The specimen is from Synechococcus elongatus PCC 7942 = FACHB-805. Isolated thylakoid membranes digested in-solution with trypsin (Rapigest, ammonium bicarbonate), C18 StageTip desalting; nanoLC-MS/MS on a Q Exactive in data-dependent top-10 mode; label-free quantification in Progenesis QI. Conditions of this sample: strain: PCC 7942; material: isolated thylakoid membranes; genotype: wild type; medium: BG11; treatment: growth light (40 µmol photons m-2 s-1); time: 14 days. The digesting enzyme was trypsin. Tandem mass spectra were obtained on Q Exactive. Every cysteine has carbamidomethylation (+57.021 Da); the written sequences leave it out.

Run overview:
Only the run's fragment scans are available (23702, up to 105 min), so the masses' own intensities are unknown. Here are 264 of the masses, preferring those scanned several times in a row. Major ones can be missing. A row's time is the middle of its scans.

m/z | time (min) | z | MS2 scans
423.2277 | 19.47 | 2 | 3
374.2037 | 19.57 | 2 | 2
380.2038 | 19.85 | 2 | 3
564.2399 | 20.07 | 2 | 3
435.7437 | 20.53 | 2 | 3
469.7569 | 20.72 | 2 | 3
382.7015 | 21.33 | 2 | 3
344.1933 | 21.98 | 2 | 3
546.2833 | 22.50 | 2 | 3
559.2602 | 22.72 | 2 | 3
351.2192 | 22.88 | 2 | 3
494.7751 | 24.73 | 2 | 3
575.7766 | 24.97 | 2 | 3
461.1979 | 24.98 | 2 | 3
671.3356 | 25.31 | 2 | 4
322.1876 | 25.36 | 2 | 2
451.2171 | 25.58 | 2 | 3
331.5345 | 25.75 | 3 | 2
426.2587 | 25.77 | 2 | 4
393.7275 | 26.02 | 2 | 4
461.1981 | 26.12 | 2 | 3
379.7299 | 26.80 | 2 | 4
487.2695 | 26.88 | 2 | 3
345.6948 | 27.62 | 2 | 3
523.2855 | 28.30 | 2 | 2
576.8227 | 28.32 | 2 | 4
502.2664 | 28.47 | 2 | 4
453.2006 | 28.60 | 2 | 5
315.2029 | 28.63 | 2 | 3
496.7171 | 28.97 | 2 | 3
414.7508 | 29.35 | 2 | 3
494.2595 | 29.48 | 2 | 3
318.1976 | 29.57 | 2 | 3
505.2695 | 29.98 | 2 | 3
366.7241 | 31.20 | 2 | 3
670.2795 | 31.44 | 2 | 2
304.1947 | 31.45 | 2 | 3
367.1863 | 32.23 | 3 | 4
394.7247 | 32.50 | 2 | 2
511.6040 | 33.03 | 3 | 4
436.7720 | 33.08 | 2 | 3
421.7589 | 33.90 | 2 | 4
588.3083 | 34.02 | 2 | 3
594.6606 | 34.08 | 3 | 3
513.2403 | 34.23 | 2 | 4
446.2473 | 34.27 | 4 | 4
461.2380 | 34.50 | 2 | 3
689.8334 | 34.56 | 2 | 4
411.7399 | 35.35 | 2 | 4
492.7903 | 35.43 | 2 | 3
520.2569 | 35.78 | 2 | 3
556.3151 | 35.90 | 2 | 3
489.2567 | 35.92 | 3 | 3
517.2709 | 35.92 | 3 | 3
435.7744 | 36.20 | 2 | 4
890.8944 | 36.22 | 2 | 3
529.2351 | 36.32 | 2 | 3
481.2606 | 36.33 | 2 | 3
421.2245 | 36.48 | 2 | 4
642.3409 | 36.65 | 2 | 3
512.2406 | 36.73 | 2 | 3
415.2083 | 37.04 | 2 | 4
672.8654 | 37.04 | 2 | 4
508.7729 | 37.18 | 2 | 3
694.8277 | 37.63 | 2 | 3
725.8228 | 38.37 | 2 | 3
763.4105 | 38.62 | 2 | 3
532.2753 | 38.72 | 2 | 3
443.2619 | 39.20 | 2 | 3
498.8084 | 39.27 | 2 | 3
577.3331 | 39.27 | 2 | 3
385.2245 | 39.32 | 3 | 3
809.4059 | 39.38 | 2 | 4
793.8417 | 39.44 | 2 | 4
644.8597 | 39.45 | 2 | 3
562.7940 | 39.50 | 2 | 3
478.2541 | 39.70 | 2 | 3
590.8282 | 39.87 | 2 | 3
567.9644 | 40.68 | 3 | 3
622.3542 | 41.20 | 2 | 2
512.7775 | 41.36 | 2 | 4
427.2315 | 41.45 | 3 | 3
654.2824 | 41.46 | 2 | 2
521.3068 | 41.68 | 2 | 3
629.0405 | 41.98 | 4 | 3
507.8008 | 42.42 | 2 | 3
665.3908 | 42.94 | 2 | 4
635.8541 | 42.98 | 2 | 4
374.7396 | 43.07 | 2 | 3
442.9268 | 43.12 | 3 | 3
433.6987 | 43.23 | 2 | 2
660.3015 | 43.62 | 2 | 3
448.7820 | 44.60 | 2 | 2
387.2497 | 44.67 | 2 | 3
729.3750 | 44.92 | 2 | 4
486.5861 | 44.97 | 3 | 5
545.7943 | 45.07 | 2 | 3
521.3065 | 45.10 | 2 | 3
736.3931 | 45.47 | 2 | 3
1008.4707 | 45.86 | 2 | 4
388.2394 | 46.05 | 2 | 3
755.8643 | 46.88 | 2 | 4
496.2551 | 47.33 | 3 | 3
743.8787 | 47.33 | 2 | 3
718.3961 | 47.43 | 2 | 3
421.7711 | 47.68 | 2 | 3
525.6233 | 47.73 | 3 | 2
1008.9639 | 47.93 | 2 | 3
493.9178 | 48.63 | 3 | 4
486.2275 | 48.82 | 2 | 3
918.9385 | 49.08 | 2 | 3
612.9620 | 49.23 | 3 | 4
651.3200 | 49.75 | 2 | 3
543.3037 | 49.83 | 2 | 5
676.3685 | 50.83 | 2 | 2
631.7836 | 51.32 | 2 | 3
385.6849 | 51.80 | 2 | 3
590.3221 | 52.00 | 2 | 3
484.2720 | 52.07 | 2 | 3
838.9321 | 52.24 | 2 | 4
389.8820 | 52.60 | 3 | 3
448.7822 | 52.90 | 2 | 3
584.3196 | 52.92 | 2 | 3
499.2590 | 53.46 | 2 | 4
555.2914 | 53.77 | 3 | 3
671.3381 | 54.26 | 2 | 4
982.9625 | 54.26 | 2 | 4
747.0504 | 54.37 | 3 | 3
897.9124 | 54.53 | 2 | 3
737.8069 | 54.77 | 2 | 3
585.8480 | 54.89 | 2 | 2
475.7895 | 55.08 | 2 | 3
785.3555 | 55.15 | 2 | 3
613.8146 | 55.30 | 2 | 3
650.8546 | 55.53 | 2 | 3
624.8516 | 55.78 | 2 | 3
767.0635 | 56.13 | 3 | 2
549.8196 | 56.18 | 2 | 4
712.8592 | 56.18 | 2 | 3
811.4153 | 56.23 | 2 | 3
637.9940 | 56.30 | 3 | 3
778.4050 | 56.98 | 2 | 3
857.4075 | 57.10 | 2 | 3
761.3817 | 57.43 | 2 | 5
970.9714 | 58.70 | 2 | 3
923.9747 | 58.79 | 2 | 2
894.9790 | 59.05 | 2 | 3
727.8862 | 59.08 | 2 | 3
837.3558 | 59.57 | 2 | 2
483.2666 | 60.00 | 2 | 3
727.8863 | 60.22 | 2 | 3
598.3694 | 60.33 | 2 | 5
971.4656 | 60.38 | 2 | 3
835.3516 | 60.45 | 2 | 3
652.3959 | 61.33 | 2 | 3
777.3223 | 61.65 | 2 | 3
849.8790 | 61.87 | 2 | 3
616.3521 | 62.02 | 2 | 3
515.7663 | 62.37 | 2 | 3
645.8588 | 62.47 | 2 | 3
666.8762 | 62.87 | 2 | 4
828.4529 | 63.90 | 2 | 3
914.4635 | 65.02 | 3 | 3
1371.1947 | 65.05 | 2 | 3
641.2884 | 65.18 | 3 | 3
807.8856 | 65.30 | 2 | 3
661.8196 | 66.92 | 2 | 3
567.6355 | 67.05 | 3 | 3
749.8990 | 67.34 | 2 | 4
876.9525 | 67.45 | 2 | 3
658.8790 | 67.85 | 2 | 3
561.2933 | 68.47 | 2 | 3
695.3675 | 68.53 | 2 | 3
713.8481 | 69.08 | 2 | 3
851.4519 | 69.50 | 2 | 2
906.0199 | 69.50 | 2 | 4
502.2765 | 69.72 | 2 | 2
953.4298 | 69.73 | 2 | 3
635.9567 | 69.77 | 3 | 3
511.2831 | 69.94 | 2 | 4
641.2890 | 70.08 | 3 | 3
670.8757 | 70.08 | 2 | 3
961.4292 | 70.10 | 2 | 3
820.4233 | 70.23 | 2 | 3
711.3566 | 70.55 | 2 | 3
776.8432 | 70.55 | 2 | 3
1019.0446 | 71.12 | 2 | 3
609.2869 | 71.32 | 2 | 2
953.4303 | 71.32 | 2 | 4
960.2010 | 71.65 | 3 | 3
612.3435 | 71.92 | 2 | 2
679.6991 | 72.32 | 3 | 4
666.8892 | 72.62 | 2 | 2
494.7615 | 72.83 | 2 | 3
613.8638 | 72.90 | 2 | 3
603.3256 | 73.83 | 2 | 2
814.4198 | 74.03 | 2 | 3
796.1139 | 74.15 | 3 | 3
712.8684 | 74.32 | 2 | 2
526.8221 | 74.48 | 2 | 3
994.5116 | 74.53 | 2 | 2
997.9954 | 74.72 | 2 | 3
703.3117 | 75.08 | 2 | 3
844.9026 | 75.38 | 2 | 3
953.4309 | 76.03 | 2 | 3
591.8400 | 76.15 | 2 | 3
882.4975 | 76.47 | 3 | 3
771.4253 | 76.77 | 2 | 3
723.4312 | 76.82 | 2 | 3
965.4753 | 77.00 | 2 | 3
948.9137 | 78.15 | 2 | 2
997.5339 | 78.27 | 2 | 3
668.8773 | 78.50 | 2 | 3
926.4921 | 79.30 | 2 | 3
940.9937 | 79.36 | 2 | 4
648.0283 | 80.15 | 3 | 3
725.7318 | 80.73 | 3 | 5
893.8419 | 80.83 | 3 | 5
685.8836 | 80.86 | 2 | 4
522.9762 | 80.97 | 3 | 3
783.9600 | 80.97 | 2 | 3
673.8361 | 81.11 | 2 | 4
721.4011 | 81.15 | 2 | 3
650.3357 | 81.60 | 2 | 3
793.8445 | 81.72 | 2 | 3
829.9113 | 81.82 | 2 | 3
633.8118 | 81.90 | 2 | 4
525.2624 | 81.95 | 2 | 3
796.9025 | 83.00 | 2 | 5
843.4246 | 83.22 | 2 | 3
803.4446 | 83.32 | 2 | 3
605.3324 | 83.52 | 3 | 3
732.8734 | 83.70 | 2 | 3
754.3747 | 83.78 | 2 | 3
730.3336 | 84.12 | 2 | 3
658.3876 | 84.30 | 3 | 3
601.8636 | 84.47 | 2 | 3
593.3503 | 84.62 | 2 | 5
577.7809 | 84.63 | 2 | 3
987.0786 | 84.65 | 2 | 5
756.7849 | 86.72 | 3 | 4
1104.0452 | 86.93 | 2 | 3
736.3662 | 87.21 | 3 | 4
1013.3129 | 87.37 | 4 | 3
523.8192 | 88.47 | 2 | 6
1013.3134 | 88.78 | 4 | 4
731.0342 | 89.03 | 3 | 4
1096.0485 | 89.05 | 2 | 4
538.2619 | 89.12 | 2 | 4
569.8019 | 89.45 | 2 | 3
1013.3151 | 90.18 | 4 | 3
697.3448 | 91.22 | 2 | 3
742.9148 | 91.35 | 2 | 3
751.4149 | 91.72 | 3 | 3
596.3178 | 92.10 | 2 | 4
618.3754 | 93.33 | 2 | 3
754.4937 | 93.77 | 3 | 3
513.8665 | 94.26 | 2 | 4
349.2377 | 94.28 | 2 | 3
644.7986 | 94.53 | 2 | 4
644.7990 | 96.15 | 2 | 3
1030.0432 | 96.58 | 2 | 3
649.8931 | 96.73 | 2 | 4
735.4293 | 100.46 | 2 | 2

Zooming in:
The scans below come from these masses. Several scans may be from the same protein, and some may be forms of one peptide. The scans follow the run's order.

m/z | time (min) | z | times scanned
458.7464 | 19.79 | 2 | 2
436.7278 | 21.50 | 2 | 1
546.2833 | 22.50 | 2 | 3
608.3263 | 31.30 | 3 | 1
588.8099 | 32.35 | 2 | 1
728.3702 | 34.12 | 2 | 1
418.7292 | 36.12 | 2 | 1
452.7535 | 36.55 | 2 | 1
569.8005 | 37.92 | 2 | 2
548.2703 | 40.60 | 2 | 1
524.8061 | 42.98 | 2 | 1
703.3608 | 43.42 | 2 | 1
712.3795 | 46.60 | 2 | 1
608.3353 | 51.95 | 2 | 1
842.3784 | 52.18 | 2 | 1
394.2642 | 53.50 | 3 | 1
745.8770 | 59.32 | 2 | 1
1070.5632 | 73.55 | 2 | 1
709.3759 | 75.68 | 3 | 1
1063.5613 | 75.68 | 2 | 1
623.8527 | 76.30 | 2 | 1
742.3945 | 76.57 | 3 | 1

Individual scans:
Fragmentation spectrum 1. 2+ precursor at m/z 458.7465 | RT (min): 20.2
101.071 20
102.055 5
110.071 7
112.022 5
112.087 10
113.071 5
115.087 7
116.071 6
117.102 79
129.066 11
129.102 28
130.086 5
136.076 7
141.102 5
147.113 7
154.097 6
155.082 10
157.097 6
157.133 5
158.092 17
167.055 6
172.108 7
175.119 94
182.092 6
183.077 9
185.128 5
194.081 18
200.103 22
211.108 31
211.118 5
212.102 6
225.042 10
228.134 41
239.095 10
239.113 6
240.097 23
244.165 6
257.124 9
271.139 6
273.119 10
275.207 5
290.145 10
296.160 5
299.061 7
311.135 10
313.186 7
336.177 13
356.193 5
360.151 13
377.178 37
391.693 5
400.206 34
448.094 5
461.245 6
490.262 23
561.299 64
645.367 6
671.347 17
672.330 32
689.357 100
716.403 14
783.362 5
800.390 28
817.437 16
Labelled peaks: Q immonium at 101.071; R-17 immonium at 112.087; int AL-28 at 157.133; y1-17 at 158.092; int QA-28 at 172.108; y1 at 175.119; int AL at 185.128; int QA at 200.103; b2-17 at 211.108; b2 at 228.134; int QQ at 257.124; y2-17 at 273.119; y2 at 290.145; int QAL at 313.186; y6-18^2 at 336.177; b3 at 356.193; y3-17 at 360.151; y3 at 377.178; y7-18^2 at 400.206; y4 at 490.262; y5 at 561.299; y6-18 at 671.347; y6-17 at 672.330; y6 at 689.357; y7-17 at 800.390
Possible sequences: {"VQQALSDR": "confident, 99%"}

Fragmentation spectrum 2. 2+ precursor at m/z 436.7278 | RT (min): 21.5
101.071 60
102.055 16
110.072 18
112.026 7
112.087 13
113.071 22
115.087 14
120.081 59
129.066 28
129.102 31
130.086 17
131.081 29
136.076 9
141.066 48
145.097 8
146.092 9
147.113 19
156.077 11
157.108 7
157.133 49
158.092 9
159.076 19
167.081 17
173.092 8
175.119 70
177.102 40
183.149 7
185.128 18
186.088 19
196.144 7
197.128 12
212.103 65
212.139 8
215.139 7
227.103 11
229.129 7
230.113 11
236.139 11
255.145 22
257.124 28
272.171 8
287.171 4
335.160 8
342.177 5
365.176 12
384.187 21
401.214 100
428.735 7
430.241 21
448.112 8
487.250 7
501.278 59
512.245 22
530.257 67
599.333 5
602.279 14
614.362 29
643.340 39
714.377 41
Labelled peaks: E immonium at 102.055; R-17 immonium at 112.087; a2 at 131.081; b2-18 at 141.066; int TA-28 at 145.097; y1-18 at 157.108; int AI-28 at 157.133; y1-17 at 158.092; b2 at 159.076; int TA at 173.092; y1 at 175.119; int AI at 185.128; b3-18 at 212.103; int EP at 227.103; b3 at 230.113; y3-17 at 384.187; y3 at 401.214; y4-18 at 512.245; y4 at 530.257; y5 at 643.340; y6 at 714.377
Possible sequences: {"GTAIEPER": "confident, 99%"}

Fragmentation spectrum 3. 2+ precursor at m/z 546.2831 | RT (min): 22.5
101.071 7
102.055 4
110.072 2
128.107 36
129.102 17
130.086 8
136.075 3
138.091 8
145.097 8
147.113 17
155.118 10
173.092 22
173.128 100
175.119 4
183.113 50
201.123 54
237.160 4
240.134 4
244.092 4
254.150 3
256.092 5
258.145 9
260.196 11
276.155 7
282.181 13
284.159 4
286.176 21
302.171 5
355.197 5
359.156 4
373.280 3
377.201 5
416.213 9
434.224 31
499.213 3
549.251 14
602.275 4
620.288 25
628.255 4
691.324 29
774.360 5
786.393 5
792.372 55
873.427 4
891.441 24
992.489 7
Labelled peaks: E immonium at 102.055; y1-18 at 129.102; y1-17 at 130.086; int TA-28 at 145.097; y1 at 147.113; int TA at 173.092; a2 at 173.128; b2-18 at 183.113; b2 at 201.123; int ADG at 244.092; y2-18 at 258.145; y2 at 276.155; b3-18 at 282.181; int TVT-18 at 284.159; int TVT at 302.171; int TAAD at 359.156; y3 at 377.201; y4-18 at 416.213; y4 at 434.224; y5 at 549.251; y6-18 at 602.275; y6 at 620.288; y7 at 691.324; y8-18 at 774.360; y8 at 792.372; y9-18 at 873.427; y9 at 891.441; y10 at 992.489
Possible sequences: {"VTVTAADGTEK": "confident, 99%"}

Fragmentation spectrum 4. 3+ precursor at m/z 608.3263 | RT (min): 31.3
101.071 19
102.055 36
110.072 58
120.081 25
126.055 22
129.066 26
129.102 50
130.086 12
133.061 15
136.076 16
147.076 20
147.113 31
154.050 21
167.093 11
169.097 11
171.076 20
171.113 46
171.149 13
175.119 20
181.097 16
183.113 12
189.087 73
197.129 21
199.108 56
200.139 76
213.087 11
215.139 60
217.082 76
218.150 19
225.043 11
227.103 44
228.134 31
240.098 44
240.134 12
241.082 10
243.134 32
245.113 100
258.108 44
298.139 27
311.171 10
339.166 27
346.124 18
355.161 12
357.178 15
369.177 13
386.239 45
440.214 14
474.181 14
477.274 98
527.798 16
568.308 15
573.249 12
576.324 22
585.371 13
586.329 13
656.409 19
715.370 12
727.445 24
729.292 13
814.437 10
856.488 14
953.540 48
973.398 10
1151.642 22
Labelled peaks: Q immonium at 101.071; E immonium at 102.055; y1-18 at 129.102; y1-17 at 130.086; y1 at 147.113; a2 at 189.087; y2-18 at 200.139; b2 at 217.082; y2 at 218.150; int PAA at 240.134; int PEA at 298.139; int EQV-18 at 339.166; b3 at 346.124; int EQV at 357.178; int PEAA at 369.177; y4 at 386.239; int PEAAA at 440.214; b4 at 474.181; y10^2 at 477.274; y11^2 at 527.798; int PEAAAK at 568.308; b5 at 573.249; y12^2 at 576.324; y6 at 585.371; y7 at 656.409; y8 at 727.445; y9 at 856.488; y10 at 953.540; y12 at 1151.642
Possible sequences: {"SEEQVVPTPEAAAKPAAK": "confident, 99%"}

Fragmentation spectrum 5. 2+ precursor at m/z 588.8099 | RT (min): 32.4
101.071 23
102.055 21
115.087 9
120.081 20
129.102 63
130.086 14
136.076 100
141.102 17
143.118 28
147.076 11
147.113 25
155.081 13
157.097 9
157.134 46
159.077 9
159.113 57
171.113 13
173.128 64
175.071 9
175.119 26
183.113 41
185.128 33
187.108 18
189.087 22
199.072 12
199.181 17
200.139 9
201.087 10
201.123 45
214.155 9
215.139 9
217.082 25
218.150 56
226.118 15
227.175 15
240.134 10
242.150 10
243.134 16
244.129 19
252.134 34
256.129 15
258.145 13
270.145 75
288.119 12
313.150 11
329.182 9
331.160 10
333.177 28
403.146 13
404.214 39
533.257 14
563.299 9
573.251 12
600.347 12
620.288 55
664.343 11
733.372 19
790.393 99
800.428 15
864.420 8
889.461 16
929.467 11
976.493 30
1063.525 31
Labelled peaks: E immonium at 102.055; y1-18 at 129.102; y1-17 at 130.086; int GL-28 at 143.118; int SS-28 at 147.076; y1 at 147.113; int VG at 157.097; int SV-28 at 159.113; int GL at 171.113; a2 at 173.128; int SS at 175.071; b2-18 at 183.113; int SV at 187.108; int SE-28 at 189.087; int SE-18 at 199.072; y2-18 at 200.139; int EA at 201.087; b2 at 201.123; int SE at 217.082; y2 at 218.150; int SVG-18 at 226.118; int GLS-18 at 240.134; int SVG at 244.129; int GLS at 258.145; b3-18 at 270.145; int SEA at 288.119; int SSVG at 331.160; y3 at 333.177; int SEAD at 403.146; y4 at 404.214; y5 at 533.257; y6 at 620.288; y7 at 733.372; y8 at 790.393; y9 at 889.461; y10 at 976.493; y11 at 1063.525
Possible sequences: {"ISSVGLSEADAK": "confident, 99%"}

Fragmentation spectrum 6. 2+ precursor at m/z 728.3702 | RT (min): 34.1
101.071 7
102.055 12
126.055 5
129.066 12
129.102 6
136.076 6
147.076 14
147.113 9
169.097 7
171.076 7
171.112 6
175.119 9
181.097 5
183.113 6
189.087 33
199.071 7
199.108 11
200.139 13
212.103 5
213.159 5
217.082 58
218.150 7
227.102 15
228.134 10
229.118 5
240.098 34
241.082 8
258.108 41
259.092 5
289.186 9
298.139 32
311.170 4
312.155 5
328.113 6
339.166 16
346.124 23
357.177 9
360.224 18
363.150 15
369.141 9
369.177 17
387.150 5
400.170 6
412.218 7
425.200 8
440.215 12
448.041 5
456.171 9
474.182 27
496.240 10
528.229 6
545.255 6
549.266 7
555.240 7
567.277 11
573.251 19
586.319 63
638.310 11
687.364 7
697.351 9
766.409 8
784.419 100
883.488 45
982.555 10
Relative to scan 4, the neutral mass is about 367.23 Da lighter. Shared peaks include scan 4's b2, b3, b4, b5, y1 and y2. Shifted by that mass: that scan's y7 to 289.186 (y3 here), y8 to 360.224 (y4 here), y10 to 586.319 (y6 here), y12 to 784.419 (y8 here).
Labelled peaks: Q immonium at 101.071; E immonium at 102.055; y1-18 at 129.102; y1 at 147.113; int PT-28 at 171.112; int PT-18 at 181.097; a2 at 189.087; b2-18 at 199.071; int PT at 199.108; y2-18 at 200.139; b2 at 217.082; y2 at 218.150; int PE at 227.102; int QV at 228.134; int EQ-18 at 240.098; int EE-18 at 241.082; int EQ at 258.108; int EE at 259.092; y3 at 289.186; int PEA at 298.139; b3-18 at 328.113; int EQV-18 at 339.166; b3 at 346.124; int EQV at 357.177; y4 at 360.224; int EEQ-18 at 369.141; int PEAA at 369.177; int EEQ at 387.150; int PTPE at 425.200; int PEAAA at 440.215; b4-18 at 456.171; b4 at 474.182; int PTPEA at 496.240; a5 at 545.255; b5-18 at 555.240; int PTPEAA at 567.277; b5 at 573.251; y6 at 586.319; y7 at 687.364; y8-18 at 766.409; y8 at 784.419; y9 at 883.488; y10 at 982.555
Possible sequences: {"SEEQVVPTPEAAAK": "confident, 99%"}

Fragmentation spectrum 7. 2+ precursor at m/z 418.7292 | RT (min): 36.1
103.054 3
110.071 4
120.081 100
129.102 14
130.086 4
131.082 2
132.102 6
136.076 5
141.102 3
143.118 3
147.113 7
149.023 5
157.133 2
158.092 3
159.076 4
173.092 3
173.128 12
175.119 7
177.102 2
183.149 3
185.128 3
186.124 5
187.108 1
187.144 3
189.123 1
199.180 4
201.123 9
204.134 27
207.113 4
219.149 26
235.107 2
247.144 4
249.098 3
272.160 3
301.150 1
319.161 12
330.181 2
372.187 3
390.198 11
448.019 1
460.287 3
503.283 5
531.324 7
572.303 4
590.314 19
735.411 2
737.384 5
Labelled peaks: F immonium at 120.081; y1-18 at 129.102; y1-17 at 130.086; y1 at 147.113; int LA-28 at 157.133; int SL-28 at 173.128; int LA at 185.128; y2-18 at 186.124; y2-17 at 187.108; int SL at 201.123; y2 at 204.134; int FS-28 at 207.113; a2 at 219.149; int FS at 235.107; b2 at 247.144; int SLA at 272.160; y3-18 at 301.150; y3 at 319.161; y4-18 at 372.187; y4 at 390.198; y5 at 503.283; y6-18 at 572.303; y6 at 590.314; y7 at 737.384
Possible sequences: {"VFSLADGK": "confident, 99%"}

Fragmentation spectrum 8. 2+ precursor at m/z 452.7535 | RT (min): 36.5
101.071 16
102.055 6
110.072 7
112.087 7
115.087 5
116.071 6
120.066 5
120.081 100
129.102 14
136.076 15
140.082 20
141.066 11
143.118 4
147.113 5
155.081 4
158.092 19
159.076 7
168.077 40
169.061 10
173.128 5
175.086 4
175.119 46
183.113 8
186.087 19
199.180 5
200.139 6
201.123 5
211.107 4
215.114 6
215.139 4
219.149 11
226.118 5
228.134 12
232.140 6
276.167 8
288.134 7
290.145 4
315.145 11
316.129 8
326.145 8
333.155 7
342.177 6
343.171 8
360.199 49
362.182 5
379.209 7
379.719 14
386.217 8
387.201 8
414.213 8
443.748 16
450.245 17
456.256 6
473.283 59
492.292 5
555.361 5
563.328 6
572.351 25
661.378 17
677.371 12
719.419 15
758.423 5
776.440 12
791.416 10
Labelled peaks: a1 at 101.071; R-17 immonium at 112.087; F immonium at 120.081; a2 at 158.092; b2-18 at 168.077; b2-17 at 169.061; y1 at 175.119; b2 at 186.087; b3-18 at 315.145; b3-17 at 316.129; b3 at 333.155; y3-17 at 343.171; y3 at 360.199; b4-18 at 414.213; precursor-18^2 at 443.748; y4-17 at 456.256; y4 at 473.283; y5 at 572.351; y6 at 719.419; y7 at 776.440
Possible sequences: {"QGFVLGQR": "confident, 99%"}

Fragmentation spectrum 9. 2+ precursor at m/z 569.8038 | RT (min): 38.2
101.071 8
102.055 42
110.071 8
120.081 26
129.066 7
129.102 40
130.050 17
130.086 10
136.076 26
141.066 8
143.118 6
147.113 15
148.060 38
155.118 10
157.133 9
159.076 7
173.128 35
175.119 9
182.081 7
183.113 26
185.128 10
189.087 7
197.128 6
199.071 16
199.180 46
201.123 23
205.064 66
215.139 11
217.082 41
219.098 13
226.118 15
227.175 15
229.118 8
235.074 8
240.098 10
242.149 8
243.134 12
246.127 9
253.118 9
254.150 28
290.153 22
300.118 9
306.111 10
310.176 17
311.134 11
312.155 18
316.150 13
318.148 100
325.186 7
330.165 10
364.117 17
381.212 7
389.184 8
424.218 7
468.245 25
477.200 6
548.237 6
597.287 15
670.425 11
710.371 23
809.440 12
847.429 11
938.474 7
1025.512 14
Labelled peaks: E immonium at 102.055; y1-18 at 129.102; y1-17 at 130.086; Y immonium at 136.076; y1 at 147.113; a2 at 173.128; b2-18 at 183.113; b2 at 201.123; y2 at 310.176; b3-18 at 312.155; int SEV at 316.150; b3 at 330.165; y3 at 381.212; y4 at 468.245; y5 at 597.287; y6 at 710.371; y7 at 809.440; y8 at 938.474; y9 at 1025.512
Possible sequences: {"LSEVIESAYK": "confident, 99%"}

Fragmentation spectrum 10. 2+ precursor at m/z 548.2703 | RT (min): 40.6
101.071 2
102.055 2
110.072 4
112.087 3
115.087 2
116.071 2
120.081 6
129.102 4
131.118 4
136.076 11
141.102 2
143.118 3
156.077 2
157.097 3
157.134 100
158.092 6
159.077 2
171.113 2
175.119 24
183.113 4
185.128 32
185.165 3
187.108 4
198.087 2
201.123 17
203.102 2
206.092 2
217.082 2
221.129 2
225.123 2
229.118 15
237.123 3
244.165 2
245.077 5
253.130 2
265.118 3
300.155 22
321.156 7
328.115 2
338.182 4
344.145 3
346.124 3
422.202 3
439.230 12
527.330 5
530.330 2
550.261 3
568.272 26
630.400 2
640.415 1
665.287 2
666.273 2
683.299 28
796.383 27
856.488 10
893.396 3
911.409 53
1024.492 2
Labelled peaks: E immonium at 102.055; R-17 immonium at 112.087; Y immonium at 136.076; a2 at 157.134; y1-17 at 158.092; y1 at 175.119; b2 at 185.128; int LD-28 at 201.123; int DE-28 at 217.082; int LD at 229.118; int TY-28 at 237.123; int DE at 245.077; int TY at 265.118; b3 at 300.155; y2-17 at 321.156; int DET-18 at 328.115; y2 at 338.182; int DLD at 344.145; int DET at 346.124; y3-17 at 422.202; y3 at 439.230; y4-18 at 550.261; y4 at 568.272; y5-18 at 665.287; y5-17 at 666.273; y5 at 683.299; y6 at 796.383; y7-18 at 893.396; y7 at 911.409; y8 at 1024.492
Possible sequences: {"ALDLDETYR": "confident, 99%"}

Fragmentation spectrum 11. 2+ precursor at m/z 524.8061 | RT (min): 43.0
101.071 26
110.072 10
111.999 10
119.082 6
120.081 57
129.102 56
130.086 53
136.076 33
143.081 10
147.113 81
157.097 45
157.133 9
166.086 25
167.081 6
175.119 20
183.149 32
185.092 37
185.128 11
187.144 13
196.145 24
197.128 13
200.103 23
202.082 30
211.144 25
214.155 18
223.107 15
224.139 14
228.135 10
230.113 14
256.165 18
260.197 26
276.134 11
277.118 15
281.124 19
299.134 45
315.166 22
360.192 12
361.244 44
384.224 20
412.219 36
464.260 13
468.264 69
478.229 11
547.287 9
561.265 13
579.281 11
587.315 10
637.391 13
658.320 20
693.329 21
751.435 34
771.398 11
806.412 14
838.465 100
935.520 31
Labelled peaks: y1-18 at 129.102; y1-17 at 130.086; Y immonium at 136.076; y1 at 147.113; int PS-28 at 157.097; int PS-18 at 167.081; a2 at 183.149; int PS at 185.092; int SN at 202.082; b2 at 211.144; int NL at 228.135; y2 at 260.197; int PSN-18 at 281.124; int PSN at 299.134; int SNL at 315.166; y3 at 361.244; a4 at 384.224; b4 at 412.219; y8^2 at 468.264; int SNLY at 478.229; y5 at 637.391; y6 at 751.435; b7-18 at 771.398; y7 at 838.465; y8 at 935.520
Possible sequences: {"LPSNLYTIK": "confident, 99%"}

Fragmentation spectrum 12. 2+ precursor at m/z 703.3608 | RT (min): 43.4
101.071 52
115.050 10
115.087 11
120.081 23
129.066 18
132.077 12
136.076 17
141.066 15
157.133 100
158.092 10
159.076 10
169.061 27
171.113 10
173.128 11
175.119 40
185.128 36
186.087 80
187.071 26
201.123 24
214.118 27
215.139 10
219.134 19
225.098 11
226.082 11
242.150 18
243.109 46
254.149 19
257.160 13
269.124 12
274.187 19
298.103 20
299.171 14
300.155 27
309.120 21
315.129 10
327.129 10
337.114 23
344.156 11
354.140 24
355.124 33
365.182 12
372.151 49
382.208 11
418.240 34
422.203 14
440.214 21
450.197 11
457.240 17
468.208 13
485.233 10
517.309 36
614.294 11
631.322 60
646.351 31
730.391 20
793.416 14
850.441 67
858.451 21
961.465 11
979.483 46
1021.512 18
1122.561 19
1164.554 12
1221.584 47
Labelled peaks: Q immonium at 101.071; F immonium at 120.081; a2 at 157.133; y1-17 at 158.092; y1 at 175.119; b2 at 185.128; b3 at 242.150; int GGQ at 243.109; y2-17 at 257.160; y2 at 274.187; b4 at 299.171; int GQE at 315.129; int GGQE at 372.151; y4 at 418.240; y5 at 517.309; y6 at 646.351; y7 at 793.416; y8 at 850.441; y9-18 at 961.465; y9 at 979.483; y11 at 1164.554; y12 at 1221.584
Possible sequences: {"ALGGQEGFEVGSVR": "confident, 99%"}

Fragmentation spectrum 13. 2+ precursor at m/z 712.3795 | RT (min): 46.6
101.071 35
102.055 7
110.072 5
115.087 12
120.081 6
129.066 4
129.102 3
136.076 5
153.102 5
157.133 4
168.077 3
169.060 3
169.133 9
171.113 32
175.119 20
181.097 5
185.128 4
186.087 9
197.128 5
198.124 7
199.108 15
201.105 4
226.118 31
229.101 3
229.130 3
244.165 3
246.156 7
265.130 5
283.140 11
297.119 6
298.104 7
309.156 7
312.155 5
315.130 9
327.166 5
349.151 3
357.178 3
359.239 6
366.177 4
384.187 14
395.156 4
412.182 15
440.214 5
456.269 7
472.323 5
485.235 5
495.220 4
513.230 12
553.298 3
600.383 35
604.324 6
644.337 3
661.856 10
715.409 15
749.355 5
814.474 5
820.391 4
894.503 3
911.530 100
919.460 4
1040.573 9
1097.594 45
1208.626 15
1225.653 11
Labelled peaks: Q immonium at 101.071; E immonium at 102.055; int LA-28 at 157.133; int PV-28 at 169.133; a2 at 171.113; y1 at 175.119; b2-18 at 181.097; int LA at 185.128; int QG at 186.087; int PV at 197.128; int PQ-28 at 198.124; b2 at 199.108; int PQ at 226.118; y2-17 at 229.130; y2 at 246.156; int PQG at 283.140; int QGE-18 at 297.119; b3-18 at 309.156; int PVD at 312.155; int QGE at 315.130; b3 at 327.166; int DQL at 357.178; y3 at 359.239; b4-18 at 366.177; b4 at 384.187; int PQGE at 412.182; int PVDQ at 440.214; y8^2 at 456.269; y4 at 472.323; a5 at 485.235; b5-18 at 495.220; b5 at 513.230; int PVDQL at 553.298; y5 at 600.383; y11-18^2 at 604.324; y12^2 at 661.856; y6 at 715.409; y7 at 814.474; y8-17 at 894.503; y8 at 911.530; y9 at 1040.573; y10 at 1097.594; y11-17 at 1208.626; y11 at 1225.653
Possible sequences: {"TPQGEPVDQLLAR": "confident, 99%"}

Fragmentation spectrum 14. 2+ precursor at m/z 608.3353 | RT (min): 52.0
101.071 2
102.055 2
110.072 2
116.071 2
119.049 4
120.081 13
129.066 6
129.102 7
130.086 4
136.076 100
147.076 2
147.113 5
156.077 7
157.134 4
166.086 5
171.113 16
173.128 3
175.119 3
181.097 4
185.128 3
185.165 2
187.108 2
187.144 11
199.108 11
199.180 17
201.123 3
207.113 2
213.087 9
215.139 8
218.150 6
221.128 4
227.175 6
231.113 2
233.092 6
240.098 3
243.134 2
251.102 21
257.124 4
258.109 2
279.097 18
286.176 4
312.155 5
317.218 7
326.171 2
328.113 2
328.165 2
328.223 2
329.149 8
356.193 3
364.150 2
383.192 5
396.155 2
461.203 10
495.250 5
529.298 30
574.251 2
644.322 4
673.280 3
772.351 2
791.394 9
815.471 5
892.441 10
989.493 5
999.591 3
Labelled peaks: F immonium at 120.081; y1-18 at 129.102; y1-17 at 130.086; y1 at 147.113; a2 at 199.180; y2-17 at 201.123; y2 at 218.150; b2 at 227.175; int PDV at 312.155; y3 at 317.218; int DPD at 328.113; int TFD at 364.150; int PDVA at 383.192; int PTFD at 461.203; y9^2 at 495.250; y5 at 529.298; y6 at 644.322; int PTFDPD at 673.280; y7 at 791.394; y8 at 892.441; y9 at 989.493
Possible sequences: {"LLPTFDPDVAK": "confident, 99%"}

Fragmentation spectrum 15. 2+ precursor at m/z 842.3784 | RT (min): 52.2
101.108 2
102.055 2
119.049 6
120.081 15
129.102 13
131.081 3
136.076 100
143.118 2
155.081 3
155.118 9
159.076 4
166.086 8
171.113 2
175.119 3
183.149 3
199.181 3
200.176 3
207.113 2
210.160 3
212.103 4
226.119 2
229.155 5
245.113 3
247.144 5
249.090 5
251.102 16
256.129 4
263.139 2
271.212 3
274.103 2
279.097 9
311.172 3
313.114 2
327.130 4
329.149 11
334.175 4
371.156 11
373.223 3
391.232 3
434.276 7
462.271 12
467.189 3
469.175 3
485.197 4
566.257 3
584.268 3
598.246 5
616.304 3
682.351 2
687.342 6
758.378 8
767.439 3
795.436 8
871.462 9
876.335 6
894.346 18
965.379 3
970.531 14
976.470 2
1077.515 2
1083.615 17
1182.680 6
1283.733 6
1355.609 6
Labelled peaks: none
Possible sequences: none found

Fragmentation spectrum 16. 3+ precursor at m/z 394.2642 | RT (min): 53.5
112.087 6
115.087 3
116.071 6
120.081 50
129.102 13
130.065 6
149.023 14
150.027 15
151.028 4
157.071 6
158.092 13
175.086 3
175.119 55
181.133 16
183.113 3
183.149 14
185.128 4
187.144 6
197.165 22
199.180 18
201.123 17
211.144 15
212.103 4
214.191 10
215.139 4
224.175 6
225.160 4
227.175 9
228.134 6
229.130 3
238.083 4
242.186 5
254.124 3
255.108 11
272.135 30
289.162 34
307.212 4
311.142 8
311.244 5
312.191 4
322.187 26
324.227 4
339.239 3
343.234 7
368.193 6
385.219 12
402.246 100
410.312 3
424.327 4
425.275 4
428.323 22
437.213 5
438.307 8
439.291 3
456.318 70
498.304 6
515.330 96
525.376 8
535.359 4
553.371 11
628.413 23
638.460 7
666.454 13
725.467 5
Labelled peaks: R-17 immonium at 112.087; y1-17 at 158.092; y1 at 175.119; int LP-28 at 183.149; int IT-28 at 187.144; int LL-28 at 199.180; int LP at 211.144; a2 at 214.191; int IT at 215.139; b2-18 at 224.175; b2-17 at 225.160; int LL at 227.175; int LN at 228.134; b2 at 242.186; y2-17 at 272.135; y2 at 289.162; int TLP at 312.191; int LPL at 324.227; b3 at 343.234; y3-17 at 385.219; y3 at 402.246; int ITLP at 425.275; a4 at 428.323; b4-18 at 438.307; b4-17 at 439.291; b4 at 456.318; y4-17 at 498.304; y4 at 515.330; a5 at 525.376; b5-18 at 535.359; b5 at 553.371; y5 at 628.413; a6 at 638.460; b6 at 666.454; y6 at 725.467
Possible sequences: {"KITLPLLLNR": "confident, 99%"}

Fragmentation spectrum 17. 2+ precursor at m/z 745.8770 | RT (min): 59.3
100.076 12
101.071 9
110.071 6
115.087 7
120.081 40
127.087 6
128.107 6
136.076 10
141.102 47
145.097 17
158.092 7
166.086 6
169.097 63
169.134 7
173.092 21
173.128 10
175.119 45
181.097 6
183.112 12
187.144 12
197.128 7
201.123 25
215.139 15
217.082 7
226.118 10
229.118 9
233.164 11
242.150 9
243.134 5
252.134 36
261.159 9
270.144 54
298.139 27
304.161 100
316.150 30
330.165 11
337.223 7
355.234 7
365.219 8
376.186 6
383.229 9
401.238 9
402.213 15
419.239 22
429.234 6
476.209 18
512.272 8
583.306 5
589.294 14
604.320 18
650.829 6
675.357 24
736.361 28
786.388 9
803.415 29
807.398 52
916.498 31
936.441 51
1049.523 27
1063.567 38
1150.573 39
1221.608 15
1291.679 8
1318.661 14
Labelled peaks: F immonium at 120.081; int PA-28 at 141.102; a2 at 145.097; y1-17 at 158.092; int PA at 169.097; b2 at 173.092; y1 at 175.119; int TL-28 at 187.144; int TL-18 at 197.128; int TL at 215.139; int FL-28 at 233.164; a3 at 242.150; int LE at 243.134; b3-18 at 252.134; int FL at 261.159; b3 at 270.144; y2 at 304.161; int PATL at 383.229; y4 at 476.209; int PATLE at 512.272; int PATLEA at 583.306; y5 at 589.294; y12-18^2 at 650.829; y6 at 736.361; y7 at 807.398; y8 at 936.441; y9 at 1049.523; y10 at 1150.573; y11 at 1221.608; y12 at 1318.661
Possible sequences: {"ATPATLEAFLGDER": "confident, 99%"}

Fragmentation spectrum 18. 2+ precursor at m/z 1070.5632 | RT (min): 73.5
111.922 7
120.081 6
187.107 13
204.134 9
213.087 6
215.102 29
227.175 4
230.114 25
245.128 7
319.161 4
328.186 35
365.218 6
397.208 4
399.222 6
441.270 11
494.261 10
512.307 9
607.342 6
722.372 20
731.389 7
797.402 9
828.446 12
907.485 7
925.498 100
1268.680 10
Labelled peaks: F immonium at 120.081; a2 at 187.107; y2 at 204.134; int DP at 213.087; b2 at 215.102; int IL at 227.175; int ATG at 230.114; int PF at 245.128; y3 at 319.161; b3 at 328.186; int PPGI at 365.218; int PGIE at 397.208; b4 at 441.270; int PPGIE at 494.261; b5 at 512.307; int PPGIEI at 607.342; y7 at 731.389; y8 at 828.446; y9-18 at 907.485; y9 at 925.498; y12 at 1268.680
Possible sequences: {"DVILATGSDPFVPPGIEIDGK": "confident, 99%"}

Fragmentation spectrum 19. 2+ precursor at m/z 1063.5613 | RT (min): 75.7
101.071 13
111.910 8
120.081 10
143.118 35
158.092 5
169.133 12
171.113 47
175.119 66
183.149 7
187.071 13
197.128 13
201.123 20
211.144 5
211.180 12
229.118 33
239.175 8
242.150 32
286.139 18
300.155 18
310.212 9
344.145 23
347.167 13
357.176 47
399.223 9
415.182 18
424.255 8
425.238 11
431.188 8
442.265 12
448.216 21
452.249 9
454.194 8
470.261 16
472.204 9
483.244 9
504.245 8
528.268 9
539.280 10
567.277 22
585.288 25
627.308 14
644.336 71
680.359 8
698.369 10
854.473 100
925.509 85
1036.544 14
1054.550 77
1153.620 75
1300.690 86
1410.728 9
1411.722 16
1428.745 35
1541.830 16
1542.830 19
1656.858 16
Labelled peaks: Q immonium at 101.071; F immonium at 120.081; a2 at 143.118; y1-17 at 158.092; int PV-28 at 169.133; b2 at 171.113; y1 at 175.119; int PL-28 at 183.149; int AD at 187.071; int PV at 197.128; int VT at 201.123; int PL at 211.144; int DL at 229.118; b3 at 242.150; int LAD at 300.155; int LPV at 310.212; int DLD at 344.145; y3 at 347.167; b4 at 357.176; int ADLD at 415.182; y4-17 at 431.188; a5 at 442.265; y4 at 448.216; b5-18 at 452.249; b5 at 470.261; int DLQF at 504.245; b6-18 at 567.277; b6 at 585.288; y6-17 at 627.308; y6 at 644.336; b7-18 at 680.359; b7 at 698.369; y8 at 854.473; y9 at 925.509; y10-18 at 1036.544; y10 at 1054.550; y11 at 1153.620; y12 at 1300.690; y13-18 at 1410.728; y13-17 at 1411.722; y13 at 1428.745; y14 at 1541.830; y14 13C at 1542.830; y15 at 1656.858
Possible sequences: {"GLADLDLQFVEAPLPVTGDR": "confident, 99%"}

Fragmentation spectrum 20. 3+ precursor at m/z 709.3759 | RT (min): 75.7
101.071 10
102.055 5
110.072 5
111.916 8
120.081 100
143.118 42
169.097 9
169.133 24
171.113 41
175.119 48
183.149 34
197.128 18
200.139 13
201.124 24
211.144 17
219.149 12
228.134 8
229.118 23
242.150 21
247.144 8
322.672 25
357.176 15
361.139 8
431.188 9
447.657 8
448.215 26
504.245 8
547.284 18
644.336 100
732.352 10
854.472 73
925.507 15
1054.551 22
Same neutral mass as scan 19, in a different charge state and at about the same time. Shared peaks include that scan's b3, b4, y1, y4, y6, y8, y9 and y10.
Labelled peaks: Q immonium at 101.071; E immonium at 102.055; F immonium at 120.081; a2 at 143.118; int AP at 169.097; int PV-28 at 169.133; b2 at 171.113; y1 at 175.119; int PL-28 at 183.149; int PV at 197.128; int VT at 201.124; int PL at 211.144; int FV-28 at 219.149; int DL at 229.118; b3 at 242.150; int FV at 247.144; y6^2 at 322.672; b4 at 357.176; y4-17 at 431.188; y4 at 448.215; int DLQF at 504.245; y5 at 547.284; y6 at 644.336; y8 at 854.472; y9 at 925.507; y10 at 1054.551
Possible sequences: {"GLADLDLQFVEAPLPVTGDR": "confident, 99%"}

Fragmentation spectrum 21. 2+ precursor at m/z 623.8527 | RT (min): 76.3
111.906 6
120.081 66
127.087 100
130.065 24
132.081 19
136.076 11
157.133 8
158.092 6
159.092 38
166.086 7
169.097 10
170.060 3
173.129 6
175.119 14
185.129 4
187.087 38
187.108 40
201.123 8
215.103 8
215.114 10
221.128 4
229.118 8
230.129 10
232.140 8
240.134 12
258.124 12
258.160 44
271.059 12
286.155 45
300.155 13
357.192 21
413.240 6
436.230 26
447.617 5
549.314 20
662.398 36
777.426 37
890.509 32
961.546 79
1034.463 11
Labelled peaks: F immonium at 120.081; int AI-28 at 157.133; y1-17 at 158.092; W immonium at 159.092; y1 at 175.119; int AI at 185.129; int ID-28 at 201.123; y2-17 at 215.114; int ID at 229.118; int WA-28 at 230.129; y2 at 232.140; int WA at 258.124; a2 at 258.160; b2 at 286.155; int AID at 300.155; b3 at 357.192; int AIDL at 413.240; y4 at 436.230; y5 at 549.314; y6 at 662.398; y7 at 777.426; y8 at 890.509; y9 at 961.546
Possible sequences: {"VWAIDLLGFGR": "confident, 99%"}

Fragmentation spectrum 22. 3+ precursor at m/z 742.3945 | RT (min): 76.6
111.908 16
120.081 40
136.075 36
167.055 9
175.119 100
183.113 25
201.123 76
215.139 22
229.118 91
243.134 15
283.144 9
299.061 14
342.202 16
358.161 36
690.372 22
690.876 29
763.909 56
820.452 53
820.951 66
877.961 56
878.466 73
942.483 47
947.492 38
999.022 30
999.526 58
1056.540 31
Labelled peaks: F immonium at 120.081; Y immonium at 136.075; y1 at 175.119; a2 at 201.123; int LE-28 at 215.139; b2 at 229.118; int LE at 243.134; b3 at 342.202; int DLE at 358.161; y11^2 at 690.372; y11^2 13C at 690.876; y12^2 at 763.909; y13^2 at 820.452; y13^2 13C at 820.951; y14^2 at 877.961; y14^2 13C at 878.466; y15^2 at 942.483; y8 at 947.492; y16^2 at 999.022; y16^2 13C at 999.526; y17^2 at 1056.540
Possible sequences: {"IDLEDIFYLRPVGQYLDR": "confident, 99%"}

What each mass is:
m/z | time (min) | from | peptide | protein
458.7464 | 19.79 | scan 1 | VQQALSDR | DUF2996 domain-containing protein (Q31LY1)
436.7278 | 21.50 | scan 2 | GTAIEPER | ycf48
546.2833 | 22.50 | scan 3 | VTVTAADGTEK | Dihydrolipoyl dehydrogenase (Q31NZ1)
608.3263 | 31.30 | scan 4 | SEEQVVPTPEAAAKPAAK | DUF2996 domain-containing protein (Q31LY1)
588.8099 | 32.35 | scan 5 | ISSVGLSEADAK | Dihydrolipoyl dehydrogenase (Q31NZ1)
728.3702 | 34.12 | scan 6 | SEEQVVPTPEAAAK | DUF2996 domain-containing protein (Q31LY1)
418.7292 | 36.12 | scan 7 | VFSLADGK | DUF2996 domain-containing protein (Q31LY1)
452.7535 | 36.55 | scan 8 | QGFVLGQR | ycf48
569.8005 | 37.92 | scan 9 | LSEVIESAYK | Dihydrolipoyl dehydrogenase (Q31NZ1)
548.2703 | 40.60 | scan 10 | ALDLDETYR | ycf48
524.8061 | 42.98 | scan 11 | LPSNLYTIK | ycf48
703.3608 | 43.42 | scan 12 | ALGGQEGFEVGSVR | Dihydrolipoyl dehydrogenase (Q31NZ1)
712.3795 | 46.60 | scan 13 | TPQGEPVDQLLAR | AB hydrolase-1 domain-containing protein (Q31K57)
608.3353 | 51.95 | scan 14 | LLPTFDPDVAK | Dihydrolipoyl dehydrogenase (Q31NZ1)
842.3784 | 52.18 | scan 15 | no label | -
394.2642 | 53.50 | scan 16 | KITLPLLLNR | DUF2996 domain-containing protein (Q31LY1)
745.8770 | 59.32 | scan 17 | ATPATLEAFLGDER | DUF2996 domain-containing protein (Q31LY1)
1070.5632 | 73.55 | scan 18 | DVILATGSDPFVPPGIEIDGK | Dihydrolipoyl dehydrogenase (Q31NZ1)
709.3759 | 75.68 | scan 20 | GLADLDLQFVEAPLPVTGDR | DUF2996 domain-containing protein (Q31LY1)
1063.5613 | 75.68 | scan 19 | GLADLDLQFVEAPLPVTGDR | DUF2996 domain-containing protein (Q31LY1)
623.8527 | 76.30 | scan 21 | VWAIDLLGFGR | AB hydrolase-1 domain-containing protein (Q31K57)
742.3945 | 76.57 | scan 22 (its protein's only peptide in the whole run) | IDLEDIFYLRPVGQYLDR | FAD-dependent thymidylate synthase (Q31PE5) (rests on one peptide)

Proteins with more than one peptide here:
- Scans 1, 4, 6, 7, 16, 17, 19 and 20: 7 peptides of DUF2996 domain-containing protein (Synpcc7942_1908, Q31LY1). These scans cover residues 2-19, 43-70 and 99-130 of its 144 residues.
- Scans 2, 8, 10 and 11: 4 peptides of Photosystem II assembly protein Ycf48 (ycf48, Q31P11). These scans cover residues 88-96, 264-271, 316-324 and 330-337 of its 349 residues.
- Scans 3, 5, 9, 12, 14 and 18: 6 peptides of Dihydrolipoyl dehydrogenase (Synpcc7942_1198, Q31NZ1). These scans cover residues 127-137, 143-163, 213-223, 368-393 and 463-472 of its 479 residues.
- Scans 13 and 21: 2 peptides of AB hydrolase-1 domain-containing protein (Synpcc7942_2532, Q31K57). These scans cover residues 59-69 and 217-229 of its 299 residues.